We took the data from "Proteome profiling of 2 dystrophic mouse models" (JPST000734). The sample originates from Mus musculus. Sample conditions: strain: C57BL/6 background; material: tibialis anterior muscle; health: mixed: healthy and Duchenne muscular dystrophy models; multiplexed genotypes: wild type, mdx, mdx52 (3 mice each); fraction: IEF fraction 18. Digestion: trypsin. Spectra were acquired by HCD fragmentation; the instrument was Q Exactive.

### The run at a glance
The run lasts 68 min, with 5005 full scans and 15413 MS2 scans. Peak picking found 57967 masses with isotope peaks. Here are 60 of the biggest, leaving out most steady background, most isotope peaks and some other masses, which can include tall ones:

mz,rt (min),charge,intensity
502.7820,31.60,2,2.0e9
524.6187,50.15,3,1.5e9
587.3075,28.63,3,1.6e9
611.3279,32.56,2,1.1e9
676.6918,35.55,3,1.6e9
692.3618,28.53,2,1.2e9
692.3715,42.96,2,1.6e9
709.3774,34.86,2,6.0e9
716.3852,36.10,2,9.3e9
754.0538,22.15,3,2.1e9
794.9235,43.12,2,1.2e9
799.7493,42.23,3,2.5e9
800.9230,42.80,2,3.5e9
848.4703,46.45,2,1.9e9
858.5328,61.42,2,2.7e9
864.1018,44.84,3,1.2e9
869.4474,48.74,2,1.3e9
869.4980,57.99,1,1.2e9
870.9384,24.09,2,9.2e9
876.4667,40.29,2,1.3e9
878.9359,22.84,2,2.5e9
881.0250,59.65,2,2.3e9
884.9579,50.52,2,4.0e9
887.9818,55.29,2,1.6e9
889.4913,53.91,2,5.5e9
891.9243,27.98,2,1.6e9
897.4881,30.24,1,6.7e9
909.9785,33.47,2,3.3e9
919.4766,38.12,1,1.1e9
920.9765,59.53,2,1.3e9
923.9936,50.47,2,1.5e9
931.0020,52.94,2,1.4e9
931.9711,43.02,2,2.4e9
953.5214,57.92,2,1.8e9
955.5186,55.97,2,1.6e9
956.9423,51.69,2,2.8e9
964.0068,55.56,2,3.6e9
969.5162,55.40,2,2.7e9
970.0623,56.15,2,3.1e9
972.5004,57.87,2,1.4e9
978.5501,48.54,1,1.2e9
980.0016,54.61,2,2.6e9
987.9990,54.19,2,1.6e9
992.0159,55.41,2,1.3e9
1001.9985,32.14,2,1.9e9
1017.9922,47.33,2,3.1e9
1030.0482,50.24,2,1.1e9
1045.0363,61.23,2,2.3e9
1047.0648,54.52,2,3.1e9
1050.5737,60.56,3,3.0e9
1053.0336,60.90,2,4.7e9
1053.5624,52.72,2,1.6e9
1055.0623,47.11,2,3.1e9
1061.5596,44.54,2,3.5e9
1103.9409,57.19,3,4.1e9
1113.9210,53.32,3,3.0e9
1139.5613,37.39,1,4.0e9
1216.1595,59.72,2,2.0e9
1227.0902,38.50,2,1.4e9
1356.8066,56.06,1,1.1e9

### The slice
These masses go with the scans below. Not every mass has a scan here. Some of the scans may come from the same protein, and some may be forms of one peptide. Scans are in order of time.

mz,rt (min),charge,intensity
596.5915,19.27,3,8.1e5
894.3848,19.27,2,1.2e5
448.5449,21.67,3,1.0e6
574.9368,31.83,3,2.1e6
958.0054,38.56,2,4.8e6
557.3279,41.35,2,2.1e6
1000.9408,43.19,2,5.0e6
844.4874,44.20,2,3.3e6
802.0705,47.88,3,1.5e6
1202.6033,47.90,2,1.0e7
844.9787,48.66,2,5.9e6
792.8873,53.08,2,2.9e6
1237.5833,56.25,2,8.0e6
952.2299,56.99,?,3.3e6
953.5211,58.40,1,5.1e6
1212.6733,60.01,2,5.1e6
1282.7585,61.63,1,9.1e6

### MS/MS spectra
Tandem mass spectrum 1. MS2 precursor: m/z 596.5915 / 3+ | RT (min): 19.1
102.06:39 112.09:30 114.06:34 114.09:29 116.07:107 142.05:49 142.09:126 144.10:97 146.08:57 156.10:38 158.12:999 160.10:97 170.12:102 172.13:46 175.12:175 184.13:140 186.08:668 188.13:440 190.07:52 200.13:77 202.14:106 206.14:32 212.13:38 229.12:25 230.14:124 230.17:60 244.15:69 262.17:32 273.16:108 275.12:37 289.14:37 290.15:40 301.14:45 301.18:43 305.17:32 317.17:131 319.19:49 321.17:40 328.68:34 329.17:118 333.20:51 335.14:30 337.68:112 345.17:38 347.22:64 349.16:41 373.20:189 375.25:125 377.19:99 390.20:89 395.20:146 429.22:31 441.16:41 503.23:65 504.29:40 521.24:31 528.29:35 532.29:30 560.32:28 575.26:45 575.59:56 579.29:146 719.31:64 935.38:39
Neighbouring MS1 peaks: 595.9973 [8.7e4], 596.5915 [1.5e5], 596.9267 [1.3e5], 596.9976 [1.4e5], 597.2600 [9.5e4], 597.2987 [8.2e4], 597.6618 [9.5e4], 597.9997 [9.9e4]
Sequence: (+229.16)-C(+57.02)MM(+15.99)DTDDEVRDR
Estimated confidence: 0.95
Protein: Coatomer subunit gamma-2 (Copg2, Q9QXK3)
Annotation: y1 175.12 | y6++ 395.20 | y5-NH3++ 329.17 | y5++ 337.68 | y4++ 273.16 | b1 390.20 | y8++ 503.23 | b4-CH4SO 719.31 | cleaved tag 230.17 | prec-CH4SO+++ iso1 575.59 | prec-CH4SO+++ 575.26 | y2 290.15 | Imm-E 102.06 | b6-CH4SO 935.38 | y4-NH3 528.29 | y5-H2O++ 328.68 | y3-NH3 429.22 | b2 521.24 | Imm-R-NH3 112.09

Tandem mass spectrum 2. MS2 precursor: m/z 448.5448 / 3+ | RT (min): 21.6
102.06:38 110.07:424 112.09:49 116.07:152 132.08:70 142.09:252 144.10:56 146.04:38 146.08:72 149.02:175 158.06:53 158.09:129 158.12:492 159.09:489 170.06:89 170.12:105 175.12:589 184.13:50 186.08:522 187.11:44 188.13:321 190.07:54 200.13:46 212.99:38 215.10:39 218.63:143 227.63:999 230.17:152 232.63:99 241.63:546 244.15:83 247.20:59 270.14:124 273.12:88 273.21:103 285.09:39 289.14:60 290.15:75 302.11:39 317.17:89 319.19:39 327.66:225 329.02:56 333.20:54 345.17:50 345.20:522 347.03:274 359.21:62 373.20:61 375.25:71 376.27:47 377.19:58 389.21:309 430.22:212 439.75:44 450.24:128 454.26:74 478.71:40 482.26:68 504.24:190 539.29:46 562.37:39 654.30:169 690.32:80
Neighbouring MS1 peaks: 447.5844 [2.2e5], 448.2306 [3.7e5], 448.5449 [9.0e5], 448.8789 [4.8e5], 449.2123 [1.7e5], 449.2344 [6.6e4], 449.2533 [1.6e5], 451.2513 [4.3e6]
Sequence: (+229.16)-DHGDWDVDR
Estimated confidence: 0.99
Protein: Protein CREG1 (Creg1, O88668)
Annotation: y1 175.12 | b2++ 241.63 | b1 345.20 | Imm-W 159.09 | Imm-H 110.07 | y3 389.21 | b4++ 327.66 | y4 504.24 | b4 654.30 | cleaved tag 230.17 | y1-NH3 158.09 | b3++ 270.14 | b2-H2O++ 232.63 | y2-NH3 273.12 | y5 690.32 | y2 290.15 | a2 454.26 | b2 482.26 | Imm-R-NH3 112.09 | internal DV-CO 187.11 | internal DW 302.11 | internal DV 215.10

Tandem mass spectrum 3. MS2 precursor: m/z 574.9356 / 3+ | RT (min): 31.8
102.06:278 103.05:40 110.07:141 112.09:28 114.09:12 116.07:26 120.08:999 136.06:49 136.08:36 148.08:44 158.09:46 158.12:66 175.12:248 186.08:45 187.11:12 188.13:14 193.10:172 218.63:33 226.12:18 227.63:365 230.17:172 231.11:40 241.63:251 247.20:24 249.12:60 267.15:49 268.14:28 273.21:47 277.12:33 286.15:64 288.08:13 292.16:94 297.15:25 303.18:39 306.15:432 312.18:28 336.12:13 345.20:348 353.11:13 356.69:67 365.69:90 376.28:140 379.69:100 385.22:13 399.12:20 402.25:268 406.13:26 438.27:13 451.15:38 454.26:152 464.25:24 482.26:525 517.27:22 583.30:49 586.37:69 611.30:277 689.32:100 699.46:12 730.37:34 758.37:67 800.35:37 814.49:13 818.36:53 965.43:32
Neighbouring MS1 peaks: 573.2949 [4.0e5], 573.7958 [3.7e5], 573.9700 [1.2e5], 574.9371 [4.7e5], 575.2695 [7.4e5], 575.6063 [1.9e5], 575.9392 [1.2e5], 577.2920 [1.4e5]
Sequence: (+229.16)-DHEFFEDGDVQR
Estimated confidence: 0.99
Protein: Zinc finger protein 511 (Znf511, Q6P0X2)
Annotation: Imm-F 120.08 | b2 482.26 | b3++ 306.15 | b1 345.20 | Imm-E 102.06 | b3 611.30 | y3 402.25 | b2++ 241.63 | y1 175.12 | cleaved tag 230.17 | a2 454.26 | Imm-H 110.07 | b4++ 379.69 | y6 689.32 | b4 758.37 | y2-NH3 286.15 | internal EF-CO 249.12 | y7 818.36 | a3 583.30 | y1-NH3 158.09 | y2 303.18 | y7-H2O 800.35 | a4 730.37 | internal EF 277.12 | y8 965.43 | Imm-R-NH3 112.09 | b3-H2O++ 297.15 | b2-H2O 464.25 | y4 517.27 | internal DGD 288.08 | y3-NH3 385.22

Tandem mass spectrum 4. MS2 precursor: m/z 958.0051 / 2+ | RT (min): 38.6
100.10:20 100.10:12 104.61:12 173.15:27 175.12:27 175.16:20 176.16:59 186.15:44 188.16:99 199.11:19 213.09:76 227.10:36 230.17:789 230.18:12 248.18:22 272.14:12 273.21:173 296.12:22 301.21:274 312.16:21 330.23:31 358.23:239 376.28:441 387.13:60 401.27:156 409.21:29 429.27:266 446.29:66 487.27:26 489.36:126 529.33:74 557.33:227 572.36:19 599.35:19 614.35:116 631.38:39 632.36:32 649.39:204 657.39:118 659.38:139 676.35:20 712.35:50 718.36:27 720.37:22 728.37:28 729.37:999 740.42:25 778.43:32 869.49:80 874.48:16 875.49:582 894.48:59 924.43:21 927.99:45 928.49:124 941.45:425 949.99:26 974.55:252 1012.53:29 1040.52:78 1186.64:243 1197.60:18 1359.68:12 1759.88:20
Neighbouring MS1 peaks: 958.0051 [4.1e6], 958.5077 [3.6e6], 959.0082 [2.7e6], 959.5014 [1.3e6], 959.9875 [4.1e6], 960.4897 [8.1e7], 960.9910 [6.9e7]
Sequence: (+229.16)-AGAQGDPDVPEC(+57.02)LK(+229.16)
Estimated confidence: 0.99
Protein: E3 ubiquitin-protein ligase UBR4 (Ubr4, A2AN08)
Annotation: b6 729.37 | cleaved tag 230.17 | y5 875.49 | y1 376.28 | b8 941.45 | b1 301.21 | b3 429.27 | y6 974.55 | y8 1186.64 | b2 358.23 | b4 557.33 | y3 649.39 | a1 273.21 | a3 401.27 | y2 489.36 | b5 614.35 | b9 1040.52 | internal DP 213.09 | a4 529.33 | internal PEC(+57.02) 387.13 | b6-NH3 712.35 | y3-H2O 631.38 | internal PE 227.10 | y3-NH3 632.36 | y4 778.43 | a2 330.23 | a9 1012.53 | internal PDVP 409.21 | b8-NH3 924.43 | internal PDV 312.16 | internal PE-CO 199.11

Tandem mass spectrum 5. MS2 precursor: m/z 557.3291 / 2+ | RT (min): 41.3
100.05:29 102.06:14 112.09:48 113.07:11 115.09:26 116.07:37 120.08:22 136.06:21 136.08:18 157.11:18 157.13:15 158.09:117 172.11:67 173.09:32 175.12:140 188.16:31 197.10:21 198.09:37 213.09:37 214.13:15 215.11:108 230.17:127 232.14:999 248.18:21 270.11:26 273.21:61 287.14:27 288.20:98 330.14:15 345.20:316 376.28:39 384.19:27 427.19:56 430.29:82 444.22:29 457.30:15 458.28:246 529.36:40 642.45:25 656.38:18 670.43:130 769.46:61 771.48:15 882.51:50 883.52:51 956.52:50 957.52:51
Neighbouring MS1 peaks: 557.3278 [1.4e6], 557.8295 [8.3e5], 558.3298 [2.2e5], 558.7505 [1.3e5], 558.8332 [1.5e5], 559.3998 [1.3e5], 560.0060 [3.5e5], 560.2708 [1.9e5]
Sequence: (+229.16)-DIVLPDGR
Estimated confidence: 0.98
Protein: Cytochrome P450 4F3 (Cyp4f3, Q99N16)
Annotation: y2 232.14 | b1 345.20 | b2 458.28 | y1 175.12 | b4 670.43 | cleaved tag 230.17 | y1-NH3 158.09 | y2-NH3 215.11 | a2 430.29 | y7 769.46 | y4-NH3 427.19 | b6 iso1 883.52 | b6 882.51 | Imm-R-NH3 112.09 | a3 529.36 | internal PD 213.09 | y4 444.22 | internal PDG 270.11 | y1-H2O 157.11 | y6 656.38 | y3-NH3 330.14 | y2-H2O 214.13

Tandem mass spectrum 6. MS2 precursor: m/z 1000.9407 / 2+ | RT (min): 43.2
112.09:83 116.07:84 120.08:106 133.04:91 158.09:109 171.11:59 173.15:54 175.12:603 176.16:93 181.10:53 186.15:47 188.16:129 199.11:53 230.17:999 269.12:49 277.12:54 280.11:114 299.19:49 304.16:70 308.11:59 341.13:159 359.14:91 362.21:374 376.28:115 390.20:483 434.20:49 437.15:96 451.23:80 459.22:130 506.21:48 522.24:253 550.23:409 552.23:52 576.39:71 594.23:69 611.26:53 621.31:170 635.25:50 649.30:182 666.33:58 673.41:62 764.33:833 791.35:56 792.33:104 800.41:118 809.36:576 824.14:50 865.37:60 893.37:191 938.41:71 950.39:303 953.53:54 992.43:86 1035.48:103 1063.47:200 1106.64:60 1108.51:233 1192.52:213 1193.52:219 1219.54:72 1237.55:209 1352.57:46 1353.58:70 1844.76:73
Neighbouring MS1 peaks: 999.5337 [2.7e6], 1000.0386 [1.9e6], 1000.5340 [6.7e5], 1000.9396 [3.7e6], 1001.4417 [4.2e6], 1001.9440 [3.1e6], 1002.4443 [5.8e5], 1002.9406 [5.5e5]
Sequence: (+229.16)-C(+57.02)C(+57.02)VDEGLEPTC(+57.02)FER
Estimated confidence: 0.99
Protein: Dimethylaniline monooxygenase [N-oxide-forming] 2 (Fmo2, Q8K2I3)
Annotation: cleaved tag 230.17 | b4 764.33 | y1 175.12 | y6 809.36 | b1 390.20 | b2 550.23 | a1 362.21 | b6 950.39 | a2 522.24 | y9 1108.51 | b8 iso1 1193.52 | b8 1192.52 | y10 1237.55 | b7 1063.47 | b5 893.37 | b3 649.30 | a3 621.31 | internal PTC(+57.02)-H2O 341.13 | internal C(+57.02)F-CO 280.11 | y1-NH3 158.09 | Imm-F 120.08 | y6-NH3 792.33 | a7 1035.48 | internal C(+57.02)FE 437.15 | Imm-C(cam) 133.04 | internal PTC(+57.02) 359.14 | prec-NH3++ 992.43 | Imm-R-NH3 112.09 | y3 451.23 | y10-H2O 1219.54 | y7 938.41 | y11 iso1 1353.58 | y2 304.16 | y4-NH3 594.23 | a5 865.37 | internal C(+57.02)F 308.11 | internal GL 171.11 | y6-H2O 791.35 | internal FE 277.12 | internal PT 199.11 | internal PT-H2O 181.10 | y4 611.26 | internal PTC(+57.02)FE 635.25 | y3-NH3 434.20 | internal PTC(+57.02)F 506.21 | y11 1352.57

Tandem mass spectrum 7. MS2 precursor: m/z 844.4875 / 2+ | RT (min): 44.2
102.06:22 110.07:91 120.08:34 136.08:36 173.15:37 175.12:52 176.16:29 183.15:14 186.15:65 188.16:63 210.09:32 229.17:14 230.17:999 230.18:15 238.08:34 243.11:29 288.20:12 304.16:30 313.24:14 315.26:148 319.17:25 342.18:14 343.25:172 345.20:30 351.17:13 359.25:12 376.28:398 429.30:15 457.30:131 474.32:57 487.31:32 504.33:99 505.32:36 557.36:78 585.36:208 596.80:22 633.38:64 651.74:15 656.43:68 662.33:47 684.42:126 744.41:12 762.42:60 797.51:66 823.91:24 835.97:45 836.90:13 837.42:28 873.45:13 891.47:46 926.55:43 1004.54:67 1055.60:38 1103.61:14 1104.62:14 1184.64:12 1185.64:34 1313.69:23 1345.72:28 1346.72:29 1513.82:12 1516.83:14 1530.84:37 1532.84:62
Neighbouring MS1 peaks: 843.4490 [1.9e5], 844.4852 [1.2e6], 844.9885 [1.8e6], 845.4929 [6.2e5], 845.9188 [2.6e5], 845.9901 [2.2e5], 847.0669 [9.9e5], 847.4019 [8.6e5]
Sequence: (+229.16)-LNQVLEEEQK(+229.16)
Estimated confidence: 0.99
Protein: Ubiquinone biosynthesis protein COQ9, mitochondrial (Coq9, Q8K1Z0)
Annotation: cleaved tag 230.17 | y1 376.28 | b3 585.36 | b1 343.25 | a1 315.26 | b2 457.30 | b4 684.42 | y2 504.33 | a3 557.36 | a4 656.43 | y6 1004.54 | b5 797.51 | y3 633.38 | y4 762.42 | y5 891.47 | prec-NH3++ 835.97 | b6 926.55 | b7 1055.60 | y2-NH3 487.31 | internal NQ 243.11 | y9 iso1 1346.72 | y9 1345.72 | Imm-E 102.06 | a2 429.30 | y7 iso1 1104.62 | internal NQV 342.18 | y7 1103.61 | y5-H2O 873.45 | y1-NH3 359.25 | b8 1184.64 | y4-H2O 744.41

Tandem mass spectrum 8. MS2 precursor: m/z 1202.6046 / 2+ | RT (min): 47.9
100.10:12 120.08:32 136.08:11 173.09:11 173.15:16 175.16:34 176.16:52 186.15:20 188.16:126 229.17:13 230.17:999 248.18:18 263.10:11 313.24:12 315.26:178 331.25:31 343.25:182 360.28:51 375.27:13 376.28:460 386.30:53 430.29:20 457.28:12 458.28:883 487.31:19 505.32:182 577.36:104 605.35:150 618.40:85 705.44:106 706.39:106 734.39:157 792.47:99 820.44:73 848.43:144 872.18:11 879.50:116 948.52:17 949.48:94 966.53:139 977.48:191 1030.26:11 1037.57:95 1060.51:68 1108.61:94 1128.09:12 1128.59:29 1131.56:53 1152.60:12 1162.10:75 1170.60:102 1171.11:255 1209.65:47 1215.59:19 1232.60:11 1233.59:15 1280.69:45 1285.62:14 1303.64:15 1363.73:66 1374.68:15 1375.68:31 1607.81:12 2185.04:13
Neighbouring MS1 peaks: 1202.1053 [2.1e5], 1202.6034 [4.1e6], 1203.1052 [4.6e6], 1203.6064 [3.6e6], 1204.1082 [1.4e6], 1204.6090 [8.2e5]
Sequence: (+229.16)-LDFENEM(+15.99)ATAASSSSLEK(+229.16)
Estimated confidence: 0.99
Protein: Actin, alpha skeletal muscle (Acta1, P68134) (or a close relative)
Annotation: cleaved tag 230.17 | b2 458.28 | y1 376.28 | prec-CH4SO++ iso1 1171.11 | b6 977.48 | b1 343.25 | y2 505.32 | a1 315.26 | b4 734.39 | b3 605.35 | b5 848.43 | y7 966.53 | y6 879.50 | y4 705.44 | a3 577.36 | prec-CH4SO++ 1170.60 | y5 792.47 | y8 1037.57 | a6 949.48 | y9 1108.61 | y3 618.40 | a5 820.44 | b7-CH4SO 1060.51 | y12-CH4SO 1363.73 | b8-CH4SO 1131.56 | y10 1209.65 | y11 1280.69 | Imm-F 120.08 | a2 430.29 | y2-H2O 487.31 | y7-H2O 948.52 | b11-CH4SO 1374.68 | b10-CH4SO 1303.64 | internal DF 263.10 | b9-CH4SO 1232.60 | internal AT 173.09

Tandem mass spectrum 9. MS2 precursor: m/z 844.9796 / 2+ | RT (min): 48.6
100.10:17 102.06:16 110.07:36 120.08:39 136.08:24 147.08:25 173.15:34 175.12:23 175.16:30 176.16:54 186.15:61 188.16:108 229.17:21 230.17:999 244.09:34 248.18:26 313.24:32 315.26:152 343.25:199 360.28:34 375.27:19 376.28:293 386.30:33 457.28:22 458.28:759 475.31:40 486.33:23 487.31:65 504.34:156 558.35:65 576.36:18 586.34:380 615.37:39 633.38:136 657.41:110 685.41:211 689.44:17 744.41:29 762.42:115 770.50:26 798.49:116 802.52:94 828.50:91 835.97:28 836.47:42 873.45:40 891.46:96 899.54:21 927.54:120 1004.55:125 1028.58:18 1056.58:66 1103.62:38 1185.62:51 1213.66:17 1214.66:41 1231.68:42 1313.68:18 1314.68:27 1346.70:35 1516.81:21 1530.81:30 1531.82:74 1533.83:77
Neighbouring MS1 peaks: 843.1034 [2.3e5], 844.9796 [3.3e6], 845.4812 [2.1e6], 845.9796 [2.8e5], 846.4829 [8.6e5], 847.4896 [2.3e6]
Against scan 7, the neutral mass is about 0.98 Da heavier. Shared peaks include that scan's b1, y1, y2, y3, y4, y5, y6 and y7. Moved by the same mass: that scan's b2 to 458.28, b3 to 586.34, b4 to 685.41, b5 to 798.49, b6 to 927.54.
Sequence: (+229.16)-LN(+0.98)QVLEEEQK(+229.16)
Estimated confidence: 0.99
Protein: Ubiquinone biosynthesis protein COQ9, mitochondrial (Coq9, Q8K1Z0)
Annotation: cleaved tag 230.17 | b2 458.28 | b3 586.34 | y1 376.28 | b4 685.41 | b1 343.25 | y2 504.34 | a1 315.26 | y3 633.38 | y6 1004.55 | b6 927.54 | b5 798.49 | y4 762.42 | a4 657.41 | y5 891.46 | b7 1056.58 | y2-NH3 487.31 | a3 558.35 | b8 1185.62 | prec-NH3++ 836.47 | y8 1231.68 | y8-NH3 1214.66 | y5-H2O 873.45 | y3-H2O 615.37 | y7 1103.62 | y9 1346.70 | internal N(+0.98)Q 244.09 | y4-H2O 744.41 | prec-H2O++ 835.97 | b9 iso1 1314.68 | a5 770.50 | y2-H2O 486.33 | a6 899.54 | a7 1028.58 | b9 1313.68 | y8-H2O 1213.66 | Imm-E 102.06

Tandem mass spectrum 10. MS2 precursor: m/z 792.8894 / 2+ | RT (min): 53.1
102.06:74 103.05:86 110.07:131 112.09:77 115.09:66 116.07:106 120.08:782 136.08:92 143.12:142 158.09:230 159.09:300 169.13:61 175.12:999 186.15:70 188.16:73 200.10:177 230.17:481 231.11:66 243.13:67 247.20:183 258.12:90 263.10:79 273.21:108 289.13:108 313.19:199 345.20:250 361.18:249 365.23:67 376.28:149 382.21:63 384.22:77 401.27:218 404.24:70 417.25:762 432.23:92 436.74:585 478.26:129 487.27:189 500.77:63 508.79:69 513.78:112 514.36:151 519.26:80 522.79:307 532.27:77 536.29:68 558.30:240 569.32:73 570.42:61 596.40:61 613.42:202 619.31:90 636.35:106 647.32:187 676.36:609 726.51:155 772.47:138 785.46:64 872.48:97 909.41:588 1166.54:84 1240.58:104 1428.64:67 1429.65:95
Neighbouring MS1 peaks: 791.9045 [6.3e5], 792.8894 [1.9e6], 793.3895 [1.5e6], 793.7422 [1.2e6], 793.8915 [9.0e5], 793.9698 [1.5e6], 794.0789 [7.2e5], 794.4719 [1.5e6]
Sequence: (+229.16)-N(+0.98)SSQFDWALMR
Estimated confidence: 0.99
Protein: Leucine-rich PPR motif-containing protein, mitochondrial (Lrpprc, Q6PB66)
Annotation: y1 175.12 | Imm-F 120.08 | y5 676.36 | b6 909.41 | cleaved tag 230.17 | Imm-W 159.09 | b1 345.20 | y1-NH3 158.09 | b4 647.32 | y2-NH3 289.13 | y10 1240.58 | b2 432.23 | b8 1166.54 | b3 519.26 | Imm-R-NH3 112.09 | a2 404.24

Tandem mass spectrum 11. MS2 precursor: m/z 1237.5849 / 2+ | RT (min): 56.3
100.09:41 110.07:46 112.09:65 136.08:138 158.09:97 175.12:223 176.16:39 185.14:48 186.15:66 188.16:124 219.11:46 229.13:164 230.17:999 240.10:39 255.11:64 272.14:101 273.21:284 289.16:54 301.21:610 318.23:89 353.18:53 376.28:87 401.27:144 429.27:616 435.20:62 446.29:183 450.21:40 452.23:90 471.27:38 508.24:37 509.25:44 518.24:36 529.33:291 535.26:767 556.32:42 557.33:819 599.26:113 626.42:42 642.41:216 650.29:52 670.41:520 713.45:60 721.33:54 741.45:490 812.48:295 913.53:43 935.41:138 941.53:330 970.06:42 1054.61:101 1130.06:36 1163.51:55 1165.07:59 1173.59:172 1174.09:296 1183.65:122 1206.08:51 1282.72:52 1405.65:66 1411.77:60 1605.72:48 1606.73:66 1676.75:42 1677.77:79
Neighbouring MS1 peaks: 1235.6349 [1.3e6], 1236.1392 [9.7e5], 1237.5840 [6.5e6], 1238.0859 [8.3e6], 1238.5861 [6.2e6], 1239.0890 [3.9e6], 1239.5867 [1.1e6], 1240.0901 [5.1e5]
Sequence: (+229.16)-AQQLAAELEVEM(+15.99)MADM(+15.99)YNR
Estimated confidence: 0.50
Next best: (+229.16)-AQQLAAELEVEMM(+15.99)ADM(+15.99)YNR (prob. 0.45)
These differ only in where the modification sits.
Protein: Mitochondrial import inner membrane translocase subunit Tim10 (Timm10, P62073)
Annotation for the first candidate: cleaved tag 230.17 | b3 557.33 | y4-CH4SO 535.26 | b2 429.27 | b1 301.21 | b4 670.41 | b5 741.45 | b7 941.53 | b6 812.48 | a3 529.33 | a1 273.21 | y1 175.12 | a4 642.41 | a2 401.27 | Imm-Y 136.08 | b9 1183.65 | y4 599.26 | b8 1054.61 | y2-NH3 272.14 | y1-NH3 158.09 | y3 452.23 | Imm-R-NH3 112.09 | y3-NH3 435.20 | b11 1411.77 | a5 713.45 | y6-CH4SO 721.33 | y2 289.16 | y5-CH4SO 650.29 | b10 1282.72 | a7 913.53

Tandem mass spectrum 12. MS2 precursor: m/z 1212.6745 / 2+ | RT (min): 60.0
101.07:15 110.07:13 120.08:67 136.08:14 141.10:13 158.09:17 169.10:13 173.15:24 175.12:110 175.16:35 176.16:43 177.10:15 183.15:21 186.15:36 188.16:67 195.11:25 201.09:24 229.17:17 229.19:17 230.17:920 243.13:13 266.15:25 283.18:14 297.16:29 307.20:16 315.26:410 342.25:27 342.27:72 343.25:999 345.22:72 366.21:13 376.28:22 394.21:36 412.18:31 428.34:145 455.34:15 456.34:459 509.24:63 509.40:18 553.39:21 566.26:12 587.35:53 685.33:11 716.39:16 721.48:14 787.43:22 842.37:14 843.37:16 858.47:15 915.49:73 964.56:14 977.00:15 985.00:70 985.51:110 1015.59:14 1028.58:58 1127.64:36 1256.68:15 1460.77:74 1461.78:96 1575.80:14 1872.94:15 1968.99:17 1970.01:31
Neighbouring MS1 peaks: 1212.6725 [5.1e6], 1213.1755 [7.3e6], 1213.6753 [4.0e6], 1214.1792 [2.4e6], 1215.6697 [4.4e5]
Sequence: (+229.16)-LLPPAQDGFEVLGAAELEAVR
Estimated confidence: 0.99
Protein: Immunity-related GTPase family Q protein (Irgq, Q8VIM9)
Annotation: b1 343.25 | cleaved tag 230.17 | b2 456.34 | a1 315.26 | a2 428.34 | y1 175.12 | y19++ iso1 985.51 | y14 iso1 1461.78 | y14 1460.77 | y9 915.49 | y3 345.22 | y19++ 985.00 | Imm-F 120.08 | internal PPAQD 509.24 | y10 1028.58 | y5 587.35 | internal PPAQ 394.21 | y11 1127.64 | internal PAQD 412.18 | y19 iso1 1970.01 | internal PAQ 297.16 | internal PPA 266.15 | internal PP 195.11 | internal AE 201.09 | y7 787.43 | b3 553.39 | y19 1968.99 | y1-NH3 158.09 | y6 716.39 | y8 858.47 | y12 1256.68 | Imm-Q 101.07 | b7 964.56 | b5 721.48 | y15 1575.80 | internal EL 243.13 | internal PA-CO 141.10 | internal PA 169.10 | internal PPAQDG 566.26

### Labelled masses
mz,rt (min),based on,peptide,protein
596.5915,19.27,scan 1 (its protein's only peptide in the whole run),(+229.16)-C(+57.02)MM(+15.99)DTDDEVRDR,Copg2 (rests on one peptide)
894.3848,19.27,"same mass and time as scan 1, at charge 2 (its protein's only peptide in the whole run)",(+229.16)-C(+57.02)MM(+15.99)DTDDEVRDR,Copg2 (rests on one peptide)
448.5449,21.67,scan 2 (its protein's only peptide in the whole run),(+229.16)-DHGDWDVDR,Creg1 (rests on one peptide)
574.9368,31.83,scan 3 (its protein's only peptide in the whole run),(+229.16)-DHEFFEDGDVQR,Znf511 (rests on one peptide)
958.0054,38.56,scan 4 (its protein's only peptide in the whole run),(+229.16)-AGAQGDPDVPEC(+57.02)LK(+229.16),Ubr4 (rests on one peptide)
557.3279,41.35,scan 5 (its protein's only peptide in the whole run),(+229.16)-DIVLPDGR,Cyp4f3 (rests on one peptide)
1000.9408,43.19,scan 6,(+229.16)-C(+57.02)C(+57.02)VDEGLEPTC(+57.02)FER,Fmo2
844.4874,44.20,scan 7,(+229.16)-LNQVLEEEQK(+229.16),Coq9
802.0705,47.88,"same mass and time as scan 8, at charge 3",(+229.16)-LDFENEM(+15.99)ATAASSSSLEK(+229.16),Acta1 (or a close relative)
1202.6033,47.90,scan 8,(+229.16)-LDFENEM(+15.99)ATAASSSSLEK(+229.16),Acta1 (or a close relative)
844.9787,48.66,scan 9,(+229.16)-LN(+0.98)QVLEEEQK(+229.16),Coq9
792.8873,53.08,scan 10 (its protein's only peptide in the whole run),(+229.16)-N(+0.98)SSQFDWALMR,Lrpprc (rests on one peptide)
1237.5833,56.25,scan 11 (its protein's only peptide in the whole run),(+229.16)-AQQLAAELEVEM(+15.99)MADM(+15.99)YNR (site uncertain),Timm10 (rests on one peptide)
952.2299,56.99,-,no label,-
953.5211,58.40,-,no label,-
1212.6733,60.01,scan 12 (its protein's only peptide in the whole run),(+229.16)-LLPPAQDGFEVLGAAELEAVR,Irgq (rests on one peptide)
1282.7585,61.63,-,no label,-